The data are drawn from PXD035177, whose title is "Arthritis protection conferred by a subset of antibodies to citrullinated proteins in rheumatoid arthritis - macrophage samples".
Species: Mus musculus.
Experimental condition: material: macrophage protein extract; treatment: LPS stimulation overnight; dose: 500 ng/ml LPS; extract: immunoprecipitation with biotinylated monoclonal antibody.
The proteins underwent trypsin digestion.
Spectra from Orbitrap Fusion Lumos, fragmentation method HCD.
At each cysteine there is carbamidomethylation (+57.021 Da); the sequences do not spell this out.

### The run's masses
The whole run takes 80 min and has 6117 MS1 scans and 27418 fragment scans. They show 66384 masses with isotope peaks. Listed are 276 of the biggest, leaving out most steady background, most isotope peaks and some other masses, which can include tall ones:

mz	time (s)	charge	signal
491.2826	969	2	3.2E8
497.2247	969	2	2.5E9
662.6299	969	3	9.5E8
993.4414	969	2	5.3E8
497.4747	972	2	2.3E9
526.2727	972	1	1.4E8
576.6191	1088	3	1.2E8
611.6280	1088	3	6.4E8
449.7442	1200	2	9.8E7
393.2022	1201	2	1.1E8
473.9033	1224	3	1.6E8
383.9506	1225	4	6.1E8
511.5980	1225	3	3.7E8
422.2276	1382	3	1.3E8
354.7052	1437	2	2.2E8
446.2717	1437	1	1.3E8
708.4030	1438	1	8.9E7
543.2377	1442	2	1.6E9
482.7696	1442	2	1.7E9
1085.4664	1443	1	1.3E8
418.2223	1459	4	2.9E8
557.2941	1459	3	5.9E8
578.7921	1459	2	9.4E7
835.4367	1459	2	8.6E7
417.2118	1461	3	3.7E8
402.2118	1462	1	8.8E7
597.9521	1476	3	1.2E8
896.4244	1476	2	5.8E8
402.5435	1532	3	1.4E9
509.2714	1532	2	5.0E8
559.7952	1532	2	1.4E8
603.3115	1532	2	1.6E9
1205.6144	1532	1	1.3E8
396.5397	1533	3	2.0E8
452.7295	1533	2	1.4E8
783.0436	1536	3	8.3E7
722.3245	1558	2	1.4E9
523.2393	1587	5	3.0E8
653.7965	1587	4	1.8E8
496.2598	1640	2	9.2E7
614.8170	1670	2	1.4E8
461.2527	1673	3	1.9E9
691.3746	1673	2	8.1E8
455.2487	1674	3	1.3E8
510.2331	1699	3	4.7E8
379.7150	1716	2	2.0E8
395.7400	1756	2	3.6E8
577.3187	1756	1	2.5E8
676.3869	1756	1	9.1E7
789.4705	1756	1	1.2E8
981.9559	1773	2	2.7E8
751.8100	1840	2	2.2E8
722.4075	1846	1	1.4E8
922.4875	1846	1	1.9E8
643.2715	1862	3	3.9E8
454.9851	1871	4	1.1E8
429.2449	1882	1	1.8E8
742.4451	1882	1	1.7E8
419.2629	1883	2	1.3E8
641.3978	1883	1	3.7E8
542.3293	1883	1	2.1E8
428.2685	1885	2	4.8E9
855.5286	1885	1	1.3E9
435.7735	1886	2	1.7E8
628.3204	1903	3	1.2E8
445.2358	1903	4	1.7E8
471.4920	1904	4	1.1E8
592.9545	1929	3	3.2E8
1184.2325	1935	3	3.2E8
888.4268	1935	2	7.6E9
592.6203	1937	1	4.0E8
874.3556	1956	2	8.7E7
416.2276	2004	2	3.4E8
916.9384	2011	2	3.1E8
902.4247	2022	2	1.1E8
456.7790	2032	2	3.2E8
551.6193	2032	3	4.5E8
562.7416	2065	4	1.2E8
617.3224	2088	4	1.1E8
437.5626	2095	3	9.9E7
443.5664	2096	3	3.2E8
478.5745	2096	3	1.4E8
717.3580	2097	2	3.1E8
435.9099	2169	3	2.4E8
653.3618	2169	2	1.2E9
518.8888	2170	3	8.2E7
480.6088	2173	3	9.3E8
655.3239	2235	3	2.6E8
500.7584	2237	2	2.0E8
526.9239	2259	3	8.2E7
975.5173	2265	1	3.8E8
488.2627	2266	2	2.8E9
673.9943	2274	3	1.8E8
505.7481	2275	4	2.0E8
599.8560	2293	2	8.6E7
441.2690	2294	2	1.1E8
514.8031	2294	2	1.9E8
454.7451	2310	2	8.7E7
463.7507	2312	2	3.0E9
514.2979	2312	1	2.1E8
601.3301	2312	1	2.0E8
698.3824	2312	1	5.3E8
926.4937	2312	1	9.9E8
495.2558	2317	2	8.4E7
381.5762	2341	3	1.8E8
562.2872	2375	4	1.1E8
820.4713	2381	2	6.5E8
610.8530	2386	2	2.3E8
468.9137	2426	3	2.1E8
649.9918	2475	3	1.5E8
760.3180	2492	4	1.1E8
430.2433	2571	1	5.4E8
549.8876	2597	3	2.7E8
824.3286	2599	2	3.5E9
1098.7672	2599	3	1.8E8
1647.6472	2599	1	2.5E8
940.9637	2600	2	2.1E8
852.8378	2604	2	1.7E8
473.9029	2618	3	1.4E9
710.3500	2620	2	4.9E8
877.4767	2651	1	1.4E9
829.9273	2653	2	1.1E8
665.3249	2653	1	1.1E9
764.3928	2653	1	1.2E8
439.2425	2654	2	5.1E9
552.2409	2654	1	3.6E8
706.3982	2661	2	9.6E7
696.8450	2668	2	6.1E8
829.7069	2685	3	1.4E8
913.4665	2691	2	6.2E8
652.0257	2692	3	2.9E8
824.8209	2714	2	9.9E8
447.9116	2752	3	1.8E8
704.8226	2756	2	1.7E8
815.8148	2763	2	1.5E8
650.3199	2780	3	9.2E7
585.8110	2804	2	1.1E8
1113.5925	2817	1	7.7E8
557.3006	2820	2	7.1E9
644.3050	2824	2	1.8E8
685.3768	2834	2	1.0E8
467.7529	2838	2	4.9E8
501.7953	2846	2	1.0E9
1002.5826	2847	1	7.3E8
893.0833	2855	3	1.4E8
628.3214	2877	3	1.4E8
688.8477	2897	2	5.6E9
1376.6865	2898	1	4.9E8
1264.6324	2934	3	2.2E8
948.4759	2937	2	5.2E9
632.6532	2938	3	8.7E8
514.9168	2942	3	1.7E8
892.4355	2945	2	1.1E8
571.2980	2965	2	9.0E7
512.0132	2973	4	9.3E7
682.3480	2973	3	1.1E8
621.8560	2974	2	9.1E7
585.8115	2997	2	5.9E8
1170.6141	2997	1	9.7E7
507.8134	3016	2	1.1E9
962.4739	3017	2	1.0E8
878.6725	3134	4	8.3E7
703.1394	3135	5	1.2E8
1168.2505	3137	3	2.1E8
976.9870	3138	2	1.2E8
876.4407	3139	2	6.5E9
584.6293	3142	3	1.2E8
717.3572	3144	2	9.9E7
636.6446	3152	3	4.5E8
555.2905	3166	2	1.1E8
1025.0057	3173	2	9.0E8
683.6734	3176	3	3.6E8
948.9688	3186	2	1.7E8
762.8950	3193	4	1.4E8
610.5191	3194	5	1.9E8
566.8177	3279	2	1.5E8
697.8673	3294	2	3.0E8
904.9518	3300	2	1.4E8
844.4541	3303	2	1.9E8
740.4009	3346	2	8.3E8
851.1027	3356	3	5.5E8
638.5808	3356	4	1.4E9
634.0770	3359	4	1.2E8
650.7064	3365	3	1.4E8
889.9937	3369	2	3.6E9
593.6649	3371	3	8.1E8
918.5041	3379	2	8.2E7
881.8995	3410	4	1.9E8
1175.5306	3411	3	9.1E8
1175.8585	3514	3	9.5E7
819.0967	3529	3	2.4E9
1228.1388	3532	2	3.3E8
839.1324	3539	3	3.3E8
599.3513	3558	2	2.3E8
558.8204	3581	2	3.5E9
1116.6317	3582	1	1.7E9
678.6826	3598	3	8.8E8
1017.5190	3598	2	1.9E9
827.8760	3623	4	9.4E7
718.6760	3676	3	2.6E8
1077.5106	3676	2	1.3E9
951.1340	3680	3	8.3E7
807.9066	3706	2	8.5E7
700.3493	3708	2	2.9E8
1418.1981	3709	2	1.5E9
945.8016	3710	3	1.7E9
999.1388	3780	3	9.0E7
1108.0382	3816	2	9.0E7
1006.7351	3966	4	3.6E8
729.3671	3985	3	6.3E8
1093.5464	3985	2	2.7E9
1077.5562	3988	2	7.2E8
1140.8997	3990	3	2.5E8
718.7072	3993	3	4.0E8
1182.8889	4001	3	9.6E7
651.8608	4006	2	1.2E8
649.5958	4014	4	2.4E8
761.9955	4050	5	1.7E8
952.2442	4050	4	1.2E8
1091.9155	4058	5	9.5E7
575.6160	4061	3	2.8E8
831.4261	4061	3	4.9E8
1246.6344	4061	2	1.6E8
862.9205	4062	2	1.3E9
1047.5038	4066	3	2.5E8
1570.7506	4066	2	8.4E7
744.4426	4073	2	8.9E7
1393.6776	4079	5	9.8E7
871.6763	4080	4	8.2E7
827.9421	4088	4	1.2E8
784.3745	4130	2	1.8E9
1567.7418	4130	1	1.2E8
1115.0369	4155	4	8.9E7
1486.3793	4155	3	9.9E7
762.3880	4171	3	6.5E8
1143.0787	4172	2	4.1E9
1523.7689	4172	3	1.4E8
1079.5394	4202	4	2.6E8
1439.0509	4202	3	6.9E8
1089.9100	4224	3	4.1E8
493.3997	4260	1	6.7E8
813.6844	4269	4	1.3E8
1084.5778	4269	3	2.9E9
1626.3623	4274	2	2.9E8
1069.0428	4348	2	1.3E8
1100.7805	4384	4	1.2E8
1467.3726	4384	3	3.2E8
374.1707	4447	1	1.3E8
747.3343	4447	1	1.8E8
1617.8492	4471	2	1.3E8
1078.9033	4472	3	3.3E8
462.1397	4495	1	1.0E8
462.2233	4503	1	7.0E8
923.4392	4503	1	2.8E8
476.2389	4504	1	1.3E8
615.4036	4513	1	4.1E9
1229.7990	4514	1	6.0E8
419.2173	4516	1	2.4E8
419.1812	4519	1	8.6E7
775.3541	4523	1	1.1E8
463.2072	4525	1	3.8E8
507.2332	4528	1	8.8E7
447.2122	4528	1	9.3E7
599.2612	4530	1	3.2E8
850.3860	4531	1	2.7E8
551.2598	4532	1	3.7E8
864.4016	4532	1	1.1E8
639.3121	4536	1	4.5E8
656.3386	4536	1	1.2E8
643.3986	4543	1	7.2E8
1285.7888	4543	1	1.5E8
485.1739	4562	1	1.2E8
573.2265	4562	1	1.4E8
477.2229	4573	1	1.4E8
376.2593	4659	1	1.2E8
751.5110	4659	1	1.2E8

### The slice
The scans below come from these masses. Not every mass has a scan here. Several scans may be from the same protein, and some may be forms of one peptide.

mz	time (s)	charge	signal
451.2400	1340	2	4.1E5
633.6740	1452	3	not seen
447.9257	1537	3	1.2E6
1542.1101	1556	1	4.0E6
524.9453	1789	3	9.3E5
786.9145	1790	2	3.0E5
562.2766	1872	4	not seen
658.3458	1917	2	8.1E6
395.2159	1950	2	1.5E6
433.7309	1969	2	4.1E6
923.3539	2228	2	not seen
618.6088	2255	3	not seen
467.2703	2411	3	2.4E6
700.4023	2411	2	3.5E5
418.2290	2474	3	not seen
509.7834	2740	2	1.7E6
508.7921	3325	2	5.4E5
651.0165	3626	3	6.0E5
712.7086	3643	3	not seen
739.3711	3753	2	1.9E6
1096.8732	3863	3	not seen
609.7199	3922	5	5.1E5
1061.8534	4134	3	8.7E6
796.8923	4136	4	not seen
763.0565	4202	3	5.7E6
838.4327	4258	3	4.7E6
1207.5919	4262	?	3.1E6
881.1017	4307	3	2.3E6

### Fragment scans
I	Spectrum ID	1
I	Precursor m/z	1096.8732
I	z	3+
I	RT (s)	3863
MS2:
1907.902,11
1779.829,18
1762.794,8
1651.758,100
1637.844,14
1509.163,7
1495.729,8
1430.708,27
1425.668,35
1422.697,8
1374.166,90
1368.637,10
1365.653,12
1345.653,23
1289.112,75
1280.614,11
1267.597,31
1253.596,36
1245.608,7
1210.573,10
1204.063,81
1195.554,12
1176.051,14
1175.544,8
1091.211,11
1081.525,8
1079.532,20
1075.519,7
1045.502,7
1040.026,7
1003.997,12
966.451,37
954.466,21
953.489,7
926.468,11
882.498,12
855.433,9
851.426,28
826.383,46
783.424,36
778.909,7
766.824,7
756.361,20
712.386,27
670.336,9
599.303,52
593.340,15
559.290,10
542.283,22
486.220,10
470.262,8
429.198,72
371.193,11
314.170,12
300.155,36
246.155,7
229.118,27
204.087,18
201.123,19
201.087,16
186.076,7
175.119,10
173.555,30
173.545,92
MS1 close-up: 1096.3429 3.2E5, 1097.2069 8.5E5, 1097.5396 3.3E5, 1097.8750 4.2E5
Peptide: DLAEIGIAVGNNDVKQPEGTGMIDEEFTVAR - 99%
From: Kinesin-1 heavy chain (Kif5b, Q61768)
Annotated peaks:
y1	175.12
int AE	201.09
a2	201.12
b2	229.12
y2	246.16
b3	300.16
int LAE	314.17
int AEIG	371.19
b4	429.20
b5	542.28
y5	593.34
b6	599.30
b7	712.39
b8	783.42
y15(2+)	826.38
y7	851.43
b9	882.50
y17(2+)	954.47
y8	966.45
y18(2+)	1004.00
b21(2+)	1040.03
y9	1079.53
y21(2+)	1175.54
y21(2+) iso1	1176.05
y22-NH3(2+)	1195.55
y22(2+)	1204.06
y10	1210.57
y23(2+)	1253.60
y11	1267.60
y24-NH3(2+)	1280.61
y24(2+)	1289.11
y25(2+)	1345.65
y26-NH3(2+)	1365.65
y12	1368.64
y26(2+)	1374.17
y13	1425.67
y27(2+)	1430.71
b16	1637.84
y15	1651.76
y16-NH3	1762.79
y16	1779.83
y17	1907.90

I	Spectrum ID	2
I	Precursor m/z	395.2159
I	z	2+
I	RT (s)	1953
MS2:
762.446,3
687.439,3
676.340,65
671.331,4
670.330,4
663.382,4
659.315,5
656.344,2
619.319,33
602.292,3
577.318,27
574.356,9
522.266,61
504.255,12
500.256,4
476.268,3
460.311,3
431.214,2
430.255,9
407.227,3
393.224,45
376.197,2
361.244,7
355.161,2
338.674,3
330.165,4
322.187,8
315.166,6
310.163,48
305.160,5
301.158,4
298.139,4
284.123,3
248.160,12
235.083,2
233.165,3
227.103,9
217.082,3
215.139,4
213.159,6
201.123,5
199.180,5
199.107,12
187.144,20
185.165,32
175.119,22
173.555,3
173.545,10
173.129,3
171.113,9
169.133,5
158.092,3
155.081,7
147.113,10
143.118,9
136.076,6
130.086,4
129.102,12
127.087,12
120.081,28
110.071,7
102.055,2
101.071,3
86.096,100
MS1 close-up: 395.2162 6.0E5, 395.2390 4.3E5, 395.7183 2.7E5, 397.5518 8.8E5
Peptide: LGPEAFR - 99%
From: Mannosyl-oligosaccharide 1,2-alpha-mannosidase IA (Man1a1, P45700)
Annotated peaks:
immonium L/I	86.10
immonium E	102.06
immonium F	120.08
int GP-CO	127.09
a2	143.12
int GP	155.08
y1-NH3	158.09
b2	171.11
y1	175.12
int PE-CO	199.11
int PE	227.10
int GPE	284.12
int PEA	298.14
y5-H2O(2+)	301.16
y2-NH3	305.16
y5(2+)	310.16
y2	322.19
y6(2+)	338.67
int GPEA	355.16
y3-NH3	376.20
y3	393.22
y4-H2O	504.26
y4	522.27
y5-NH3	602.29
y5	619.32
y6-NH3	659.32
y6	676.34

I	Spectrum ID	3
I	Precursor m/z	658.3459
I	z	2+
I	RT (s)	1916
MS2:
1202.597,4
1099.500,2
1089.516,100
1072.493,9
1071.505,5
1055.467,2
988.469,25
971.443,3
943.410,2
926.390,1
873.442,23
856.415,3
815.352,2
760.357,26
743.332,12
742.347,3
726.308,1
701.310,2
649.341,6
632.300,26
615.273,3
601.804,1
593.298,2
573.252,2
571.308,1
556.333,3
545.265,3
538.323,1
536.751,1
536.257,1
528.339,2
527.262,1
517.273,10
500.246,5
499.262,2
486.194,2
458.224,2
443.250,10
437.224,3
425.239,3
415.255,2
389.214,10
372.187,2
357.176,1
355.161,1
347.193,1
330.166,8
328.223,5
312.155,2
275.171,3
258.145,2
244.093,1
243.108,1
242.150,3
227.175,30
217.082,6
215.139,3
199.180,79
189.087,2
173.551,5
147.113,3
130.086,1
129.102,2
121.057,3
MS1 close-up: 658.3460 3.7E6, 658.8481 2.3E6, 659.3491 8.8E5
Peptide: LITDLQDQNQK - 99%
From: Kinesin-1 heavy chain (Kif5b, Q61768)
Annotated peaks:
y1-H2O	129.10
y1-NH3	130.09
y1	147.11
int TD-CO	189.09
a2	199.18
int IT	215.14
int TD	217.08
b2	227.18
int LQ	242.15
int QN	243.11
int QD	244.09
y2-NH3	258.15
y2	275.17
int ITD-H2O	312.16
b3	328.22
int ITD	330.17
int DLQ	357.18
y3-NH3	372.19
y3	389.21
a4	415.26
b4-H2O	425.24
y7(2+)	437.22
b4	443.25
int TDLQ	458.22
int QDQN	486.19
y4-H2O	499.26
y4-NH3	500.25
y4	517.27
a5	528.34
y9-H2O(2+)	536.26
y9-NH3(2+)	536.75
b5-H2O	538.32
y9(2+)	545.27
b5	556.33
y10(2+)	601.80
y5-NH3	615.27
y5	632.30
precursor-H2O(2+)	649.34
y6-H2O	742.35
y6-NH3	743.33
y6	760.36
y7-NH3	856.42
y7	873.44
y8-NH3	971.44
y8	988.47
y9-H2O	1071.51
y9-NH3	1072.49
y9	1089.52
y10	1202.60

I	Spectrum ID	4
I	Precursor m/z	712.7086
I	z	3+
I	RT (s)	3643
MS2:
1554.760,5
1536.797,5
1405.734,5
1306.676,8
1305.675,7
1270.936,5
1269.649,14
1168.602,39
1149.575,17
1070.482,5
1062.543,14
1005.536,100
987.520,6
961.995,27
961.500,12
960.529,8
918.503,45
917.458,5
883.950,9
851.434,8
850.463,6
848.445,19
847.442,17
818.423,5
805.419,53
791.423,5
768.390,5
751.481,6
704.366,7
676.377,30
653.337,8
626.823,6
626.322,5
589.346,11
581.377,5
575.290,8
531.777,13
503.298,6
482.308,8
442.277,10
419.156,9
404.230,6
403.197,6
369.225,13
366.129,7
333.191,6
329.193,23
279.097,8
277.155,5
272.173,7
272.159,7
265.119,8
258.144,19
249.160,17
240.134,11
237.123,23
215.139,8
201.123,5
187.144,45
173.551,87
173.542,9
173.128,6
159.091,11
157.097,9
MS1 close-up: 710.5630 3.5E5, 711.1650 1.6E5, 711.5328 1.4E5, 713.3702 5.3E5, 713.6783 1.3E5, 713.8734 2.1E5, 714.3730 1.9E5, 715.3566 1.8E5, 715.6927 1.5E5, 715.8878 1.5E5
Peptide: TIGVMVMVHGDNMGLVLPPR - 99%
From: Bifunctional glutamate/proline--tRNA ligase (Eprs1, Q8CGC7)
Annotated peaks:
a2	187.14
b2	215.14
b3	272.16
y2	272.17
y3	369.23
y4	482.31
y5	581.38
y12(2+)	653.34
y7	751.48
y14(2+)	768.39
y18(2+)	961.50
y18(2+) iso1	962.00
y11	1168.60
y12	1305.68
y12 iso1	1306.68
Probably mixed in: GVTYSLESFLGPR (2+), giving b2 157.10, b3 258.14, y3 329.19, y4 442.28, y5 589.35, y6 676.38, y7 805.42, y8 918.50, y9 1005.54, y11 1269.65

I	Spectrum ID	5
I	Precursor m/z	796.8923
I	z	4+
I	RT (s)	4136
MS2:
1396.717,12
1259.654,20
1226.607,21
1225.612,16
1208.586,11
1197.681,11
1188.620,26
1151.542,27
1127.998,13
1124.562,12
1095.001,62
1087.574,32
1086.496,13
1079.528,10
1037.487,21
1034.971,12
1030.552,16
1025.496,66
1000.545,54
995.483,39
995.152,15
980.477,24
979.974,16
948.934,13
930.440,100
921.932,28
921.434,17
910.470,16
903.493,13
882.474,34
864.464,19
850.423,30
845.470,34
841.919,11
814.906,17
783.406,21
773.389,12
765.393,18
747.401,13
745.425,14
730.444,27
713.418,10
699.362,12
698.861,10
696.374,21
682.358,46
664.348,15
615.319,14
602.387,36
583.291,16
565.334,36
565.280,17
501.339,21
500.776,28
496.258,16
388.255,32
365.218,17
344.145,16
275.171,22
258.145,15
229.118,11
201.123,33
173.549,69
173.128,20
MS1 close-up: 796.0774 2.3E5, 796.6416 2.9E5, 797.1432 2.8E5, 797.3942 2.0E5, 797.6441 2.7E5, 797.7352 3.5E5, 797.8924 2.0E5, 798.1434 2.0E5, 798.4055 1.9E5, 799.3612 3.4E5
Peptide: LSPPGIMSVLDDVCATMHATGGGADQTLLQK isolated at M+1 - 99%
From: Unconventional myosin-If (Myo1f, P70248)
Annotated peaks:
a2	173.13
b2	201.12
int LD	229.12
y2-NH3	258.15
y2	275.17
int LDD	344.15
int PPGI	365.22
y3	388.26
int PPGIM	496.26
y4	501.34
b6	565.33
int PPGIMS	583.29
y5	602.39
b7	696.37
y14(2+)	698.86
y14(2+) iso1	699.36
y6-NH3	713.42
y6	730.44
b8-H2O	765.39
b8	783.41
y16(2+)	814.91
y17-NH3(2+)	841.92
y7	845.47
y17(2+)	850.42
b9-H2O	864.46
b9	882.47
y18-H2O(2+)	921.43
y18-NH3(2+)	921.93
y18(2+)	930.44
y19(2+)	979.97
y19(2+) iso1	980.48
y29(3+)	995.15
y29(3+) iso1	995.48
y10	1030.55
y20(2+)	1037.49
y21-NH3(2+)	1086.50
y11	1087.57
y21(2+)	1095.00
y22(2+)	1151.54
y12	1188.62
b12	1225.61
b12 iso1	1226.61
y13	1259.65
y14	1396.72

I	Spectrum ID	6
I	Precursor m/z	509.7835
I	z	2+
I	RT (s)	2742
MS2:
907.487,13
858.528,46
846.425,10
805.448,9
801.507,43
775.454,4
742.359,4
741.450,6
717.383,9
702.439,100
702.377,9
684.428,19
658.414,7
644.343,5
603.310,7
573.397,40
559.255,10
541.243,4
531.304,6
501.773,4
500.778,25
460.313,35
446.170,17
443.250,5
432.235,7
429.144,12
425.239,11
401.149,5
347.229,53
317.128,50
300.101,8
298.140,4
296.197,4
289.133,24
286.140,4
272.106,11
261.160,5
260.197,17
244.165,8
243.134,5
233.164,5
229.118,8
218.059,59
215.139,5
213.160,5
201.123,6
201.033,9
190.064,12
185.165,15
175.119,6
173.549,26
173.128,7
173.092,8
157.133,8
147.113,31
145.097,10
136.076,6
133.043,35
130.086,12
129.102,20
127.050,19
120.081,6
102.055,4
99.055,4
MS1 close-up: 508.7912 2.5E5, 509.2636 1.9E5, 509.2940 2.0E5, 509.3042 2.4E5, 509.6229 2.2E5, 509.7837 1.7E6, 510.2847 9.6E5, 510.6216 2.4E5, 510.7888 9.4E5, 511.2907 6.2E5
Peptide: CGVEIISLK - 99%
From: Long-chain-fatty-acid--CoA ligase 1 (Acsl1, P41216)
Annotated peaks:
immonium E	102.06
y1-H2O	129.10
y1-NH3	130.09
a1	133.04
y1	147.11
int IS-CO	173.13
a2	190.06
int IS	201.12
int EI-CO	215.14
b2	218.06
int VE	229.12
int EI	243.13
y2	260.20
int GVE	286.14
a3	289.13
b3	317.13
y3	347.23
int EIIS	443.25
b4	446.17
y4	460.31
precursor-H2O(2+)	500.78
b5-H2O	541.24
b5	559.26
y5	573.40
y6-H2O	684.43
y6	702.44
y7	801.51
y8	858.53

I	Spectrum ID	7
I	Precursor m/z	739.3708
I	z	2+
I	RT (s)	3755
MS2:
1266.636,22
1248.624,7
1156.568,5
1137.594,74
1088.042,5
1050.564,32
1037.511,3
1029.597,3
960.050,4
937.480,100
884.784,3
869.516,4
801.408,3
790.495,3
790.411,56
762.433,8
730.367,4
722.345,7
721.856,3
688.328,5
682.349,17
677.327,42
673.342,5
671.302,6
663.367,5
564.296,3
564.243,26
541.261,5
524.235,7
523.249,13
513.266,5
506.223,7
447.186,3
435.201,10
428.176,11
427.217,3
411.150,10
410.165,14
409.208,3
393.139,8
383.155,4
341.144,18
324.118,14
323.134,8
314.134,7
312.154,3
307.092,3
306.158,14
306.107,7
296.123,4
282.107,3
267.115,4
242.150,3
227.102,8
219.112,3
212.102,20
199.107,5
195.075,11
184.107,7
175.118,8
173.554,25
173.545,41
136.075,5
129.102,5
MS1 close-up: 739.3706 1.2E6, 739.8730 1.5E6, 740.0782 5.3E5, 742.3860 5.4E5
Peptide: NPESLFLLEEMR - 99%
From: Unconventional myosin-If (Myo1f, P70248)
Annotated peaks:
y1	175.12
a2	184.11
b2-NH3	195.08
int PE-CO	199.11
b2	212.10
int PE	227.10
int PES-H2O	296.12
y2	306.16
int PES	314.13
b3-H2O	323.13
b3-NH3	324.12
b3	341.14
b4-H2O	410.17
b4-NH3	411.15
int PESL	427.22
b4	428.18
y3	435.20
a5	513.27
b5-H2O	523.25
b5-NH3	524.24
b5	541.26
y4	564.24
b6-NH3	671.30
y11-H2O(2+)	673.34
y5	677.33
y11(2+)	682.35
b6	688.33
precursor-H2O(2+)	730.37
y6	790.41
b7	801.41
y7	937.48
y8	1050.56
y9	1137.59
y10-H2O	1248.62
y10	1266.64

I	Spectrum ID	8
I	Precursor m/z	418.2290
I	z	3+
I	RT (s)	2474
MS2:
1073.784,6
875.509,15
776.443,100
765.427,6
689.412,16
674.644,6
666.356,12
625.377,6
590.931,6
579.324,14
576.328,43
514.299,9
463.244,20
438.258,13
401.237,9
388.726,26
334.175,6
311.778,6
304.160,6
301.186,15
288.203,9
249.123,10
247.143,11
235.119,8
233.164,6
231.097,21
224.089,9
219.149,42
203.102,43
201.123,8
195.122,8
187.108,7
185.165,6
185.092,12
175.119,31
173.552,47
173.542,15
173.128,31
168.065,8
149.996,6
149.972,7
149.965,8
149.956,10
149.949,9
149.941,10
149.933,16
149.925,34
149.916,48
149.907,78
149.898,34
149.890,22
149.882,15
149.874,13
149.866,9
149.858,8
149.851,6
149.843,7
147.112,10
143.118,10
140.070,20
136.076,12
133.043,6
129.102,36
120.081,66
Peptide: TEFVSLLCKR - 99%
From: Unconventional myosin-If (Myo1f, P70248)
Annotated peaks:
immonium F	120.08
immonium C(cam)	133.04
y1	175.12
a2	203.10
b2	231.10
int FVS	334.18
y6(2+)	388.73
y7(2+)	438.26
y3	463.24
y4	576.33
y5	689.41
y6	776.44
y7	875.51

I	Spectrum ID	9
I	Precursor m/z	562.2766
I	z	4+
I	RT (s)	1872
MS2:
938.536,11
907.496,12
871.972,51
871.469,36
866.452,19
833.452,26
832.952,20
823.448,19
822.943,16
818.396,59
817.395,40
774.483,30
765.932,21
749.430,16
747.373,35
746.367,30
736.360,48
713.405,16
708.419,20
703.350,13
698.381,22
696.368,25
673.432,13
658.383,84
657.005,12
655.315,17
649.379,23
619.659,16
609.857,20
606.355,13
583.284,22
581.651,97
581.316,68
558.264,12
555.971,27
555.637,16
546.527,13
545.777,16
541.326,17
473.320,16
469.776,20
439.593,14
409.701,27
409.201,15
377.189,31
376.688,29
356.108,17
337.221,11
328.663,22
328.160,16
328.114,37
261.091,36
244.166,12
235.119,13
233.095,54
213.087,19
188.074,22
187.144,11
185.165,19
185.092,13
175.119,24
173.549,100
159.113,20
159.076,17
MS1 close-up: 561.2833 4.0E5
Peptide: MEEDPDDVPHGHITSLAVKR - 99%
From: N-alpha-acetyltransferase 10 (Naa10, Q9QY36) (or a close relative)
Annotated peaks:
y1	175.12
a2	233.10
b2	261.09
int DPD	328.11
y6(2+)	337.22
y4	473.32
y10(2+)	541.33
y16(3+)	581.32
y16(3+) iso1	581.65
y11(2+)	609.86
y17(3+)	619.66
y12-H2O(2+)	649.38
y12(2+)	658.38
y6	673.43
y7	774.48
y15(2+)	822.94
y15(2+) iso1	823.45
y16(2+)	871.47
y16(2+) iso1	871.97

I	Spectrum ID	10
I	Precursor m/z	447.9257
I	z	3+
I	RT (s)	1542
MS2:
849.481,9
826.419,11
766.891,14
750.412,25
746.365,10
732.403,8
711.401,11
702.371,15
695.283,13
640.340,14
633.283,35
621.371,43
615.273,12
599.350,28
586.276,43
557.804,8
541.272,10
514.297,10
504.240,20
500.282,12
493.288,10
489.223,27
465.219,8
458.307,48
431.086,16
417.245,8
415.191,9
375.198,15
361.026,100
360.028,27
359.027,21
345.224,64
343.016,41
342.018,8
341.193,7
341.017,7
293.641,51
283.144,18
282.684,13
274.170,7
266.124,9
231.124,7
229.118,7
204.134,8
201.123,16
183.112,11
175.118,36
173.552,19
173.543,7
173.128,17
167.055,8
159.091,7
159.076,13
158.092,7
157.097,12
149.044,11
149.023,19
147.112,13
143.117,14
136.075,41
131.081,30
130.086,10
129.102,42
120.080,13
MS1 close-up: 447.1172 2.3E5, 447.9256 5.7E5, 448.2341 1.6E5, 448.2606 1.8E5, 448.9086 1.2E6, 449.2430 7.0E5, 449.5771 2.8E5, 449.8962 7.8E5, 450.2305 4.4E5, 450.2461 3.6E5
Peptide: VKHQVEYLGLR - 99%
From: Unconventional myosin-If (Myo1f, P70248)
Annotated peaks:
immonium Y	136.08
y1-NH3	158.09
y1	175.12
y3	345.22
y4	458.31
b4	493.29
y9(2+)	557.80
y5	621.37
y6-H2O	732.40
y6	750.41
y7	849.48
Probably mixed in: GSNKLVIEEAER (3+), giving y3 375.20, b5 500.28, y4 504.24, b6 599.35, y5 633.28, y6 746.37

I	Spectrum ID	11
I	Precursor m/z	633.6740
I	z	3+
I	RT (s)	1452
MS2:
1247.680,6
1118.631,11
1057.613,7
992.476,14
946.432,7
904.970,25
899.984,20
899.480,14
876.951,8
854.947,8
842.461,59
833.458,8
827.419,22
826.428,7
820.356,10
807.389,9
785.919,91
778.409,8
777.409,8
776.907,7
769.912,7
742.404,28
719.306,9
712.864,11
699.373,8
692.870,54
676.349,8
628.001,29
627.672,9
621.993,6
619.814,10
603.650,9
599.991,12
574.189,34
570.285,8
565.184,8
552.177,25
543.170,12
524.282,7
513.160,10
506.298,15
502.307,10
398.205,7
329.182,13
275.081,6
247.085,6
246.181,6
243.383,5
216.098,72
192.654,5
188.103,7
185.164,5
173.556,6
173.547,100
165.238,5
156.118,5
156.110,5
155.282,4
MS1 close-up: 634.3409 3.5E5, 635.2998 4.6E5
Peptide: TNLSVHEDKNRVPYVK - 99%
From: Kinesin-1 heavy chain (Kif5b, Q61768)
Annotated peaks:
a2	188.10
b2	216.10
y2	246.18
b3	329.18
b4-H2O	398.21
y8(2+)	502.31
y4	506.30
y13(3+)	524.28
y15(3+)	599.99
precursor-H2O(3+)	627.67
precursor-NH3(3+)	628.00
y11(2+)	692.87
y12(2+)	742.40
y13-H2O(2+)	776.91
y13-NH3(2+)	777.41
y13(2+)	785.92
b14(2+)	827.42
y14-H2O(2+)	833.46
y14(2+)	842.46
b15(2+)	876.95
y15(2+)	899.48
y15(2+) iso1	899.98
y9	1118.63
y10	1247.68

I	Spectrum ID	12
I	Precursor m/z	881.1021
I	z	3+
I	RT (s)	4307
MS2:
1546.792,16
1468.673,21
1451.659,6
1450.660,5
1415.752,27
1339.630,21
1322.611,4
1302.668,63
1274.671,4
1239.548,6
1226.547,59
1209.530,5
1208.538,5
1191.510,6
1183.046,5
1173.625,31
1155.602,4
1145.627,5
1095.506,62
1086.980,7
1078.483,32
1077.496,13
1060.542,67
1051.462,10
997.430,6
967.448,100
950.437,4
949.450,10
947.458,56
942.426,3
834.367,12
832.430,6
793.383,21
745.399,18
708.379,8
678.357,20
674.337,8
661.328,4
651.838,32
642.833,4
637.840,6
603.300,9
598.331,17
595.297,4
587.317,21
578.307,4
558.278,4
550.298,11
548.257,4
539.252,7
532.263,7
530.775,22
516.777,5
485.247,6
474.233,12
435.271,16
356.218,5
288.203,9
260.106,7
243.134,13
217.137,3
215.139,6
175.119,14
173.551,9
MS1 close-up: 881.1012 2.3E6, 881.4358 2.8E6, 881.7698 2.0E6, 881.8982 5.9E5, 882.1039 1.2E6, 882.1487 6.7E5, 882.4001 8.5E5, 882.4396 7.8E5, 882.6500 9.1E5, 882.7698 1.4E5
Peptide: NRDVLFSDLIELMQSSDQDFLR - 99%
From: Unconventional myosin-If (Myo1f, P70248)
Annotated peaks:
y1	175.12
int IE-CO	215.14
int IE	243.13
int MQ	260.11
y2	288.20
int LIE	356.22
y3	435.27
b8(2+)	474.23
b4	485.25
b9(2+)	530.78
y9-H2O(2+)	539.25
y9(2+)	548.26
y4	550.30
b10-H2O(2+)	578.31
b10(2+)	587.32
b5	598.33
b11-H2O(2+)	642.83
b11(2+)	651.84
y5-NH3	661.33
y5	678.36
b12(2+)	708.38
b6	745.40
y6	793.38
b7	832.43
b8	947.46
y8	967.45
b9	1060.54
y9-H2O	1077.50
y9-NH3	1078.48
y9	1095.51
a10	1145.63
b10	1173.63
y10-H2O	1208.54
y10-NH3	1209.53
y10	1226.55
a11	1274.67
b11	1302.67
y11-NH3	1322.61
y11	1339.63
b12	1415.75
y12-H2O	1450.66
y12-NH3	1451.66
y12	1468.67
b13	1546.79

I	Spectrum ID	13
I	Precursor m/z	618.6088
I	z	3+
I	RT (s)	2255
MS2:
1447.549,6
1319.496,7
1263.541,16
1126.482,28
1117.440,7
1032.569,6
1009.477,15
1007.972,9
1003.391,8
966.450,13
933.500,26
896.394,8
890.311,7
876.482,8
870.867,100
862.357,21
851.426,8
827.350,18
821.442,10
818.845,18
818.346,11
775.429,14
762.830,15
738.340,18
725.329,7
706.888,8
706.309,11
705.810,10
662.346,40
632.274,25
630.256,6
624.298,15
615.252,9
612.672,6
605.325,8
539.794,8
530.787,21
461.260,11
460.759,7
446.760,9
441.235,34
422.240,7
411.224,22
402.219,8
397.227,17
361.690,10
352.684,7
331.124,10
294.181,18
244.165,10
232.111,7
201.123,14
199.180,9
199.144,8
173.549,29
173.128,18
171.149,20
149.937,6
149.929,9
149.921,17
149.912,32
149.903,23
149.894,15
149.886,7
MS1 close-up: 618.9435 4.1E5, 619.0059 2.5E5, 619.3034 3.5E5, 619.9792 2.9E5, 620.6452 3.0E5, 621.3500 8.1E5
Peptide: ISENFHCDLNSDQFK - 99%
From: Dedicator of cytokinesis protein 8 (Dock8, Q8C147)
Annotated peaks:
a2	173.13
b2	201.12
y2	294.18
int SEN	331.12
y3	422.24
y5	624.30
y10(2+)	632.27
y11(2+)	705.81
y11(2+) iso1	706.31
y6	738.34
y12(2+)	762.83
y13-H2O(2+)	818.35
y13-NH3(2+)	818.85
y13(2+)	827.35
y7	851.43
y14-NH3(2+)	862.36
y14(2+)	870.87
y8	966.45
b8	1003.39
y9	1126.48
y10	1263.54
Probably mixed in: RFHPPSVVGTLGSAAAASK (3+), giving b3 441.24, y7 605.33, y8 662.35, y9 775.43, b7 821.44, y10 876.48, y11 933.50, y12 1032.57

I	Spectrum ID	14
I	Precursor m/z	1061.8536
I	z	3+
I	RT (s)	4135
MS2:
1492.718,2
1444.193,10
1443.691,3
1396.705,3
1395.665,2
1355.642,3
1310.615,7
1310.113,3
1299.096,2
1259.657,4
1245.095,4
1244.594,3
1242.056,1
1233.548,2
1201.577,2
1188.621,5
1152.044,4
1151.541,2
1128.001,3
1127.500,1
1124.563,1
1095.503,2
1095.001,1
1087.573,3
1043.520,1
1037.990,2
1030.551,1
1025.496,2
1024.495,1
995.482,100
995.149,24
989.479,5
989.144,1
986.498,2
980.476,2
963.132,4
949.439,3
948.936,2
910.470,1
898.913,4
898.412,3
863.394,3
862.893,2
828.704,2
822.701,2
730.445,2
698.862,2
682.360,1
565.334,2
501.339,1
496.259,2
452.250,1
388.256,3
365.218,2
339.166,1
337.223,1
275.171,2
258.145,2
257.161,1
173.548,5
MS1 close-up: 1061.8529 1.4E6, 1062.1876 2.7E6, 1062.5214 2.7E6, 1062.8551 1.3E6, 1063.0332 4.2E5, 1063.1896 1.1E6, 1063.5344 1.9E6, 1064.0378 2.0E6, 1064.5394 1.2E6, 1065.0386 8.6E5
Peptide: LSPPGIMSVLDDVCATMHATGGGADQTLLQK - 99%
From: Unconventional myosin-If (Myo1f, P70248)
Annotated peaks:
y2-H2O	257.16
y2-NH3	258.15
y2	275.17
y3	388.26
b5	452.25
y4	501.34
b6	565.33
y14(2+)	698.86
y6	730.45
y29(3+)	995.15
y10	1030.55
y11	1087.57
y21(2+)	1095.00
y21(2+) iso1	1095.50
y22(2+)	1151.54
y22(2+) iso1	1152.04
y12	1188.62
y24(2+)	1244.59
y24(2+) iso1	1245.10
y13	1259.66
y25(2+)	1310.11
y25(2+) iso1	1310.62
y14	1396.71
y28(2+)	1443.69

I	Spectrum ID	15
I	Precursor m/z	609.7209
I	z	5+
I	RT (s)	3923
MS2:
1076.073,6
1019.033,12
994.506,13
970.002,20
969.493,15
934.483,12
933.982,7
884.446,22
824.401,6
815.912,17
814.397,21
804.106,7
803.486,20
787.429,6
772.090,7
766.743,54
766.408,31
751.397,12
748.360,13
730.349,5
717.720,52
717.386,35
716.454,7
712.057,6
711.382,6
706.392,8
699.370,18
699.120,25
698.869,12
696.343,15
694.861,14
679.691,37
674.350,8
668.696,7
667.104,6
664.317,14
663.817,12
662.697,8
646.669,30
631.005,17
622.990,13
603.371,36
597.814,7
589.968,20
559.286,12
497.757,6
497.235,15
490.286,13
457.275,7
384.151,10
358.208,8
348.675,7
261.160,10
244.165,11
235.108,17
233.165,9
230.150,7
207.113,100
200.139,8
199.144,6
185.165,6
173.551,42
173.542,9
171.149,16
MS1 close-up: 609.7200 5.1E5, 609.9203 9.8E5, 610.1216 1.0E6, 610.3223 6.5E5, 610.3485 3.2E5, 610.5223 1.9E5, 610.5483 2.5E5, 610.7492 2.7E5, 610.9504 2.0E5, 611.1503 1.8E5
Peptide: SFQGTNLFLVAVHELGHSLGLQHSNNPK - 99%
From: Macrophage metalloelastase (Mmp12, P34960)
Annotated peaks:
a2	207.11
int LF-CO	233.17
b2	235.11
y2	244.17
int LF	261.16
y6(2+)	348.68
y3	358.21
y9(2+)	497.76
y5	559.29
y16(3+)	589.97
y11(2+)	597.81
y17(3+)	622.99
b18(3+)	646.67
y19(3+)	679.69
y13(2+)	694.86
y6	696.34
b13-H2O(2+)	698.87
b13-NH3(2+)	699.37
y20(3+)	717.39
y20(3+) iso1	717.72
b7-H2O	730.35
b7	748.36
y14(2+)	751.40
y21(3+)	766.41
y21(3+) iso1	766.74
y22(3+)	804.11
y15(2+)	815.91
y7	824.40
y16(2+)	884.45
y17(2+)	933.98
b26(3+)	934.48
b18(2+)	969.49
b18(2+) iso1	970.00
y9	994.51
y19(2+)	1019.03

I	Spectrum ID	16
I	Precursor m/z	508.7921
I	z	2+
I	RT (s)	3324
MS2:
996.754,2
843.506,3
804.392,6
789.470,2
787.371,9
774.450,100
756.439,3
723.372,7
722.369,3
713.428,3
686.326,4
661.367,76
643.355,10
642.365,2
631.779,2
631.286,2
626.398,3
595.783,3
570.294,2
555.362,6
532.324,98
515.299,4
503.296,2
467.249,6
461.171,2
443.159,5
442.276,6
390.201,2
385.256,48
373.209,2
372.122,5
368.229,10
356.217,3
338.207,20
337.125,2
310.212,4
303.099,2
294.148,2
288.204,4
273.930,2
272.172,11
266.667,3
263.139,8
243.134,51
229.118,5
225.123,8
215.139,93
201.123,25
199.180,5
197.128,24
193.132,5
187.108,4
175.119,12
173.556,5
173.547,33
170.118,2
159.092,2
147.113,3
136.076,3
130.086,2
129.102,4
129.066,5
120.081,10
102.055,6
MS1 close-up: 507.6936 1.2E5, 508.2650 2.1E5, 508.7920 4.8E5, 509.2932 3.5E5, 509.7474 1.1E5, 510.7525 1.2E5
Peptide: EILEFPIR - 99%
From: Dedicator of cytokinesis protein 8 (Dock8, Q8C147)
Annotated peaks:
a1	102.06
immonium F	120.08
y1	175.12
a2	215.14
b2-H2O	225.12
b2	243.13
y4(2+)	266.67
y2	288.20
b3-H2O	338.21
b3	356.22
y3-NH3	368.23
y3	385.26
int LEF	390.20
b4-H2O	467.25
y4-NH3	515.30
y4	532.32
y5-H2O	643.36
y5	661.37
y6-H2O	756.44
y6	774.45

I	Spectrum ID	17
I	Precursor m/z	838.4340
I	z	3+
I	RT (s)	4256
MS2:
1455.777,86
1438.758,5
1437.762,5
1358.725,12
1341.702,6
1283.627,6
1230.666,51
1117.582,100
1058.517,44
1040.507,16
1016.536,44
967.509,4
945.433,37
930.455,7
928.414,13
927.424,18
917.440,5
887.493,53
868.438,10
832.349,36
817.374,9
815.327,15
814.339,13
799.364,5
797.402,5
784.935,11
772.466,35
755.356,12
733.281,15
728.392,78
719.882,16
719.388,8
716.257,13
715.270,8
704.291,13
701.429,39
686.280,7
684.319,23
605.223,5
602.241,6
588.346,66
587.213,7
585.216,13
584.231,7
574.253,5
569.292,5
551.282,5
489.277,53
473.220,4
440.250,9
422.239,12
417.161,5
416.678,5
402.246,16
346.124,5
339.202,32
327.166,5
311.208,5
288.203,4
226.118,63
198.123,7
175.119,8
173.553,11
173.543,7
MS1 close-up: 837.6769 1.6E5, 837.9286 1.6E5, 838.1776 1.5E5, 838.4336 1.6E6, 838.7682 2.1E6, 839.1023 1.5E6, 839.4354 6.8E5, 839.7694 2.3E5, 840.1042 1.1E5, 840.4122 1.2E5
Peptide: QSGVDDMVLLPQITEDAIVSNLR - 99%
From: a variant or close relative of Unconventional myosin-If (Myo1f, P70248)
Annotated peaks:
y1	175.12
int PQ-CO	198.12
int PQ	226.12
y2	288.20
int LPQ	339.20
int TED	346.12
y3	402.25
int TEDA	417.16
int PQIT	440.25
y4	489.28
int PQITE	569.29
b6-H2O	584.23
b6-NH3	585.22
y5	588.35
b6	602.24
int PQITED	684.32
y6	701.43
b7-H2O	715.27
b7-NH3	716.26
y13-H2O(2+)	719.39
y13-NH3(2+)	719.88
y13(2+)	728.39
b7	733.28
y7	772.47
y14(2+)	784.94
b8-H2O	814.34
b8-NH3	815.33
b8	832.35
y8	887.49
a9	917.44
b9-H2O	927.42
b9-NH3	928.41
b9	945.43
y9	1016.54
b10-H2O	1040.51
b10	1058.52
y10	1117.58
y11	1230.67
b12	1283.63
y12-NH3	1341.70
y12	1358.73
y13-H2O	1437.76
y13-NH3	1438.76
y13	1455.78

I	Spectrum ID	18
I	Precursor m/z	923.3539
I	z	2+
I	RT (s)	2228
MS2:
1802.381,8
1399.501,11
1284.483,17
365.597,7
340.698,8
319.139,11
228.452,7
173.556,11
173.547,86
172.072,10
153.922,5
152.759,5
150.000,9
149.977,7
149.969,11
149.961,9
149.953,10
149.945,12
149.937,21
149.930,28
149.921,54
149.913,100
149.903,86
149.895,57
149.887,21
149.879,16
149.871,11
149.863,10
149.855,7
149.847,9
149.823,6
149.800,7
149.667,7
Peptide: NGFQDSSCEDEWESR - 90%
From: WAS/WASL-interacting protein family member 1 (Wipf1, Q8K1I7)
Annotated peaks:
b2	172.07
b3	319.14
y10	1284.48
y11	1399.50

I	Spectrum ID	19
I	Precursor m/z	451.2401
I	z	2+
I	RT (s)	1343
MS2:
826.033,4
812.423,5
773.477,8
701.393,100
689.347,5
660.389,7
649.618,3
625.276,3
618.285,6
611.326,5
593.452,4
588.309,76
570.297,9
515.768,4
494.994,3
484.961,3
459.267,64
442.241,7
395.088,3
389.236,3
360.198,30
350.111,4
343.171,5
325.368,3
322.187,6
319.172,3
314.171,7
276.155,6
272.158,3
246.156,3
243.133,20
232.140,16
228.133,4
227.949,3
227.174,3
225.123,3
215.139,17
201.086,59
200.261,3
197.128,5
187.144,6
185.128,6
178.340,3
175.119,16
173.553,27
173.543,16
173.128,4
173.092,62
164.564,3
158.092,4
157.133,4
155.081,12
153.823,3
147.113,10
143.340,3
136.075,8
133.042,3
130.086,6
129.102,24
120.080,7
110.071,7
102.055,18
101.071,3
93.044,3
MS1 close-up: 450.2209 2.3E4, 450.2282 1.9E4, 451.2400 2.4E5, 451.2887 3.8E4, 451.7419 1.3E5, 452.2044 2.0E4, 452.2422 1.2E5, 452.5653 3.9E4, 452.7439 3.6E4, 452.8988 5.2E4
Peptide: AELEVQGR - 99%
From: Three-prime repair exonuclease 1 (Trex1, Q91XB0)
Annotated peaks:
immonium Q	101.07
immonium E	102.06
y1-NH3	158.09
a2	173.09
y1	175.12
b2	201.09
int EL-CO	215.14
int EL-H2O	225.12
int VQ	228.13
y2	232.14
int EL	243.13
b3	314.17
y3-NH3	343.17
y3	360.20
y4	459.27
y5-H2O	570.30
y5	588.31
y6	701.39
y7-H2O	812.42

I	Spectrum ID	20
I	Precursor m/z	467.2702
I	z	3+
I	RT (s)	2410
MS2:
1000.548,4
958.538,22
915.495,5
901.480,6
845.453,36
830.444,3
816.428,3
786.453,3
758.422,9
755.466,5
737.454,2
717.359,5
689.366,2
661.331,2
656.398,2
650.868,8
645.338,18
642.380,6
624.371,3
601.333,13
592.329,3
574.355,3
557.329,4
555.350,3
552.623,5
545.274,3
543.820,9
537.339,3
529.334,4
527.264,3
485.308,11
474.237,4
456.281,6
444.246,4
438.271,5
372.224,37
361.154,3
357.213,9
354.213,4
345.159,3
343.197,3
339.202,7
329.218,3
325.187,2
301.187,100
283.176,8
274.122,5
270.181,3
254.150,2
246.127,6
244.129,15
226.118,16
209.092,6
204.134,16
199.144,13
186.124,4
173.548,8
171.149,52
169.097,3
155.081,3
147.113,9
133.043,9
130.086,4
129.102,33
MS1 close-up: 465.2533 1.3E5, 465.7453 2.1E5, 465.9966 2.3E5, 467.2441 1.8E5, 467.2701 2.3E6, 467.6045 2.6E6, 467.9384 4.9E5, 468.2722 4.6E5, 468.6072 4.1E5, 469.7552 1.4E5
Peptide: VVDKLSLCIAPGK - 99%
From: Three-prime repair exonuclease 1 (Trex1, Q91XB0)
Annotated peaks:
y1-H2O	129.10
y1-NH3	130.09
immonium C(cam)	133.04
y1	147.11
int PG	155.08
int AP	169.10
a2	171.15
y2-H2O	186.12
b2	199.14
y2	204.13
int APG	226.12
int DK	244.13
int LC-CO	246.13
int LC	274.12
y3-H2O	283.18
y3	301.19
int KLS	329.22
int IAPG	339.20
int VDK	343.20
int CIA	345.16
y4-H2O	354.21
int DKL	357.21
int SLC	361.15
y4	372.22
int DKLS	444.25
int VDKL	456.28
int LSLC	474.24
y5	485.31
b5-H2O	537.34
y10(2+)	543.82
b5	555.35
y11-H2O(2+)	592.33
y11(2+)	601.33
b6-H2O	624.37
b6	642.38
y6	645.34
y12(2+)	650.87
b7-H2O	737.45
b7	755.47
y7	758.42
y8	845.45
b8	915.50
y9	958.54

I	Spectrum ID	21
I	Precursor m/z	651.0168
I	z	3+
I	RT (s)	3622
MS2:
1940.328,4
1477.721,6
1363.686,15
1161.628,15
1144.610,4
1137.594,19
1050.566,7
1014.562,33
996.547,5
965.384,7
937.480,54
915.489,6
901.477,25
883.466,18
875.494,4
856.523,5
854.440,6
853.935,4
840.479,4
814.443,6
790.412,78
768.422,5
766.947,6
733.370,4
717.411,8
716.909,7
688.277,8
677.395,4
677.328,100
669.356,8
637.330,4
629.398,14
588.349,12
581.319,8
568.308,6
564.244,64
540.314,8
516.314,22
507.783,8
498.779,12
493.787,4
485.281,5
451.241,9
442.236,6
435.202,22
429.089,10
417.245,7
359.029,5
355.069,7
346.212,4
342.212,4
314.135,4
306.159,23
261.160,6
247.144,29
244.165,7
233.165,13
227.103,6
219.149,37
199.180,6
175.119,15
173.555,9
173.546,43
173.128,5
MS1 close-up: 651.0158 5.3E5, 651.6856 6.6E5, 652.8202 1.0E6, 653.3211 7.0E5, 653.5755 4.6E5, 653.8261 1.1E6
Against scan 7, the neutral mass is about 473.30 Da heavier. Shared peaks include that scan's y2, y3, y4, y5, y6, y7, y8 and y9. Shifted by that mass: that scan's b3 to 814.44 (b7 here), b4 to 901.48 (b8 here), b5 to 1014.56 (b9 here), b6 to 1161.63 (b10 here).
Peptide: VFVKNPESLFLLEEMR - 99%
From: Unconventional myosin-If (Myo1f, P70248)
Annotated peaks:
y1	175.12
a2	219.15
int PE	227.10
int LF-CO	233.17
b2	247.14
int LF	261.16
y2	306.16
int PES	314.14
int VKN	342.21
b3	346.21
y3	435.20
b8-H2O(2+)	442.24
b8(2+)	451.24
b9-H2O(2+)	498.78
b9(2+)	507.78
y4	564.24
b10(2+)	581.32
b5	588.35
y5	677.33
y6	790.41
b7	814.44
b8-H2O	883.47
b8	901.48
y7	937.48
b9-H2O	996.55
b9	1014.56
y8	1050.57
y9	1137.59
b10-NH3	1144.61
b10	1161.63
y11	1363.69
y12	1477.72

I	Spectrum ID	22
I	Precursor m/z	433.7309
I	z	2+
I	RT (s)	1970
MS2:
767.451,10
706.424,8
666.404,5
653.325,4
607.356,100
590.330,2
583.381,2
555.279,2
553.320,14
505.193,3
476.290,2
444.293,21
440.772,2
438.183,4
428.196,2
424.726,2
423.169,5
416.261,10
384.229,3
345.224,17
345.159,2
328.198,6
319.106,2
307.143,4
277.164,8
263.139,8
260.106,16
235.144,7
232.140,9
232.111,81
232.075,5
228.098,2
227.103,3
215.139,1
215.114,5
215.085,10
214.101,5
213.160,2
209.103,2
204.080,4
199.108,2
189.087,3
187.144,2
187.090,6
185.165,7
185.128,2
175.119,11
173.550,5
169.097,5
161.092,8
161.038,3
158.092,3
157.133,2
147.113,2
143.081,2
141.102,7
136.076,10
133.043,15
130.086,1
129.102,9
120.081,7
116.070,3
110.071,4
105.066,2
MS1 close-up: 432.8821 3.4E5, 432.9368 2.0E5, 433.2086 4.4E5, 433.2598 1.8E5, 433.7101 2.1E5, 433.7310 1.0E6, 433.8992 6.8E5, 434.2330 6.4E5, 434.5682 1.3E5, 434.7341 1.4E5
Peptide: CVYVIGR - 99%
From: a variant or close relative of Unconventional myosin-If (Myo1f, P70248)
Annotated peaks:
a1	133.04
immonium Y	136.08
y1-NH3	158.09
y1	175.12
int VI-CO	185.17
int VI	213.16
y2-NH3	215.11
a2	232.11
y2	232.14
int VY-CO	235.14
b2	260.11
int VY	263.14
y3-NH3	328.20
y3	345.22
b3	423.17
precursor-H2O(2+)	424.73
y4	444.29
y5-NH3	590.33
y5	607.36
y6	706.42

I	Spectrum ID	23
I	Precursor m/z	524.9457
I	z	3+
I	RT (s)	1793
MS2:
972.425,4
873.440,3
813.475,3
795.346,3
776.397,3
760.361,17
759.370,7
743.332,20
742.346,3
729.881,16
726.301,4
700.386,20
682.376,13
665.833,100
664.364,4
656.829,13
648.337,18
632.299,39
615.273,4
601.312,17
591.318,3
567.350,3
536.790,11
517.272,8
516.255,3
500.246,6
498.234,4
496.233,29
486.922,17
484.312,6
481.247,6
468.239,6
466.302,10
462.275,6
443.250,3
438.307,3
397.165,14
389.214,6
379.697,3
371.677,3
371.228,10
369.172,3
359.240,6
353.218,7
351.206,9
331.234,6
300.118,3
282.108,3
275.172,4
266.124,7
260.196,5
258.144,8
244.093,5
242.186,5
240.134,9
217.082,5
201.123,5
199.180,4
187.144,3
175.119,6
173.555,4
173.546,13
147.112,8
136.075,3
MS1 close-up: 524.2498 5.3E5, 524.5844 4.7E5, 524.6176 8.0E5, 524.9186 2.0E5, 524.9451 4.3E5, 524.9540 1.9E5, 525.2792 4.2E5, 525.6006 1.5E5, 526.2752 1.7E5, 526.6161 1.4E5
Compared with scan 3, this peptide measures about 257.14 Da heavier. The peaks in common include scan 3's y1, y2, y3, y4, y5, y6 and y7. Shifted by that mass: that scan's b2 to 484.31 (b4 here), b4 to 700.39 (b6 here), b5 to 813.48 (b7 here).
Peptide: EKLITDLQDQNQK - 99%
From: Kinesin-1 heavy chain (Kif5b, Q61768)
Annotated peaks:
y1	147.11
b2-H2O	240.13
b2	258.14
y2	275.17
b3-H2O	353.22
b3	371.23
y6-H2O(2+)	371.68
y3	389.21
int LITD	443.25
b4-H2O	466.30
b4	484.31
y4-NH3	500.25
y4	517.27
b5-H2O	567.35
y5-NH3	615.27
y5	632.30
b6-H2O	682.38
b6	700.39
y6-H2O	742.35
y6-NH3	743.33
y6	760.36
b7	813.48
y7	873.44
Probably mixed in: AGHMVPSDQGEMALK (3+), giving y2 260.20, b3 266.12, y3 331.23, b4 397.17, y4 462.28, b5 496.23, y5 591.32, y6 648.34, y7 776.40, b8 795.35

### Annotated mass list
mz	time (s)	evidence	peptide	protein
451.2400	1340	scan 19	AELEVQGR	Trex1
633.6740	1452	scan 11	TNLSVHEDKNRVPYVK	Kif5b
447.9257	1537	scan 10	VKHQVEYLGLR	Myo1f
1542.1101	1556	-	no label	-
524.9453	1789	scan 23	EKLITDLQDQNQK	Kif5b
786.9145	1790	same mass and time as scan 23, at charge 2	EKLITDLQDQNQK	Kif5b
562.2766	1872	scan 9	MEEDPDDVPHGHITSLAVKR	Naa10 (or a close relative)
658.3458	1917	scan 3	LITDLQDQNQK	Kif5b
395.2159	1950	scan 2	LGPEAFR	Man1a1
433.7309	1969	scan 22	CVYVIGR	a variant or close relative of Myo1f
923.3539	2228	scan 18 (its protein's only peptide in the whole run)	NGFQDSSCEDEWESR	Wipf1 (rests on one peptide)
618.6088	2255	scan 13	ISENFHCDLNSDQFK	Dock8
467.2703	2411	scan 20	VVDKLSLCIAPGK	Trex1
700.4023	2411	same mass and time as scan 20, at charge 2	VVDKLSLCIAPGK	Trex1
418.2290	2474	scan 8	TEFVSLLCKR	Myo1f
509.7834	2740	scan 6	CGVEIISLK	Acsl1
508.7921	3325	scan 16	EILEFPIR	Dock8
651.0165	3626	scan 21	VFVKNPESLFLLEEMR	Myo1f
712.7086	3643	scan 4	TIGVMVMVHGDNMGLVLPPR	Eprs1
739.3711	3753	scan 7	NPESLFLLEEMR	Myo1f
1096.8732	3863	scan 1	DLAEIGIAVGNNDVKQPEGTGMIDEEFTVAR	Kif5b
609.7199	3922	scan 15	SFQGTNLFLVAVHELGHSLGLQHSNNPK	Mmp12
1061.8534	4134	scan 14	LSPPGIMSVLDDVCATMHATGGGADQTLLQK	Myo1f
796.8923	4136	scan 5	LSPPGIMSVLDDVCATMHATGGGADQTLLQK isolated at M+1	Myo1f
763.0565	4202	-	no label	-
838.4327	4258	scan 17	QSGVDDMVLLPQITEDAIVSNLR	a variant or close relative of Myo1f
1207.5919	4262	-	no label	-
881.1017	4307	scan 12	NRDVLFSDLIELMQSSDQDFLR	Myo1f

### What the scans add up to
- Scans 1, 3, 11 and 23: 4 peptides of Kinesin-1 heavy chain (Kif5b, Q61768). These scans cover residues 151-166, 561-591 and 727-739 of its 963 residues.
- Scans 5, 7, 8, 10, 12, 14, 17, 21 and 22: 8 peptides of Unconventional myosin-If (Myo1f, P70248) or of its close relatives.
- Scans 13 and 16: 2 peptides of Dedicator of cytokinesis protein 8 (Dock8, Q8C147). These scans cover residues 300-314 and 544-551 of its 2100 residues.
- Scans 19 and 20: 2 peptides of Three-prime repair exonuclease 1 (Trex1, Q91XB0). These scans cover residues 63-75 and 90-97 of its 314 residues.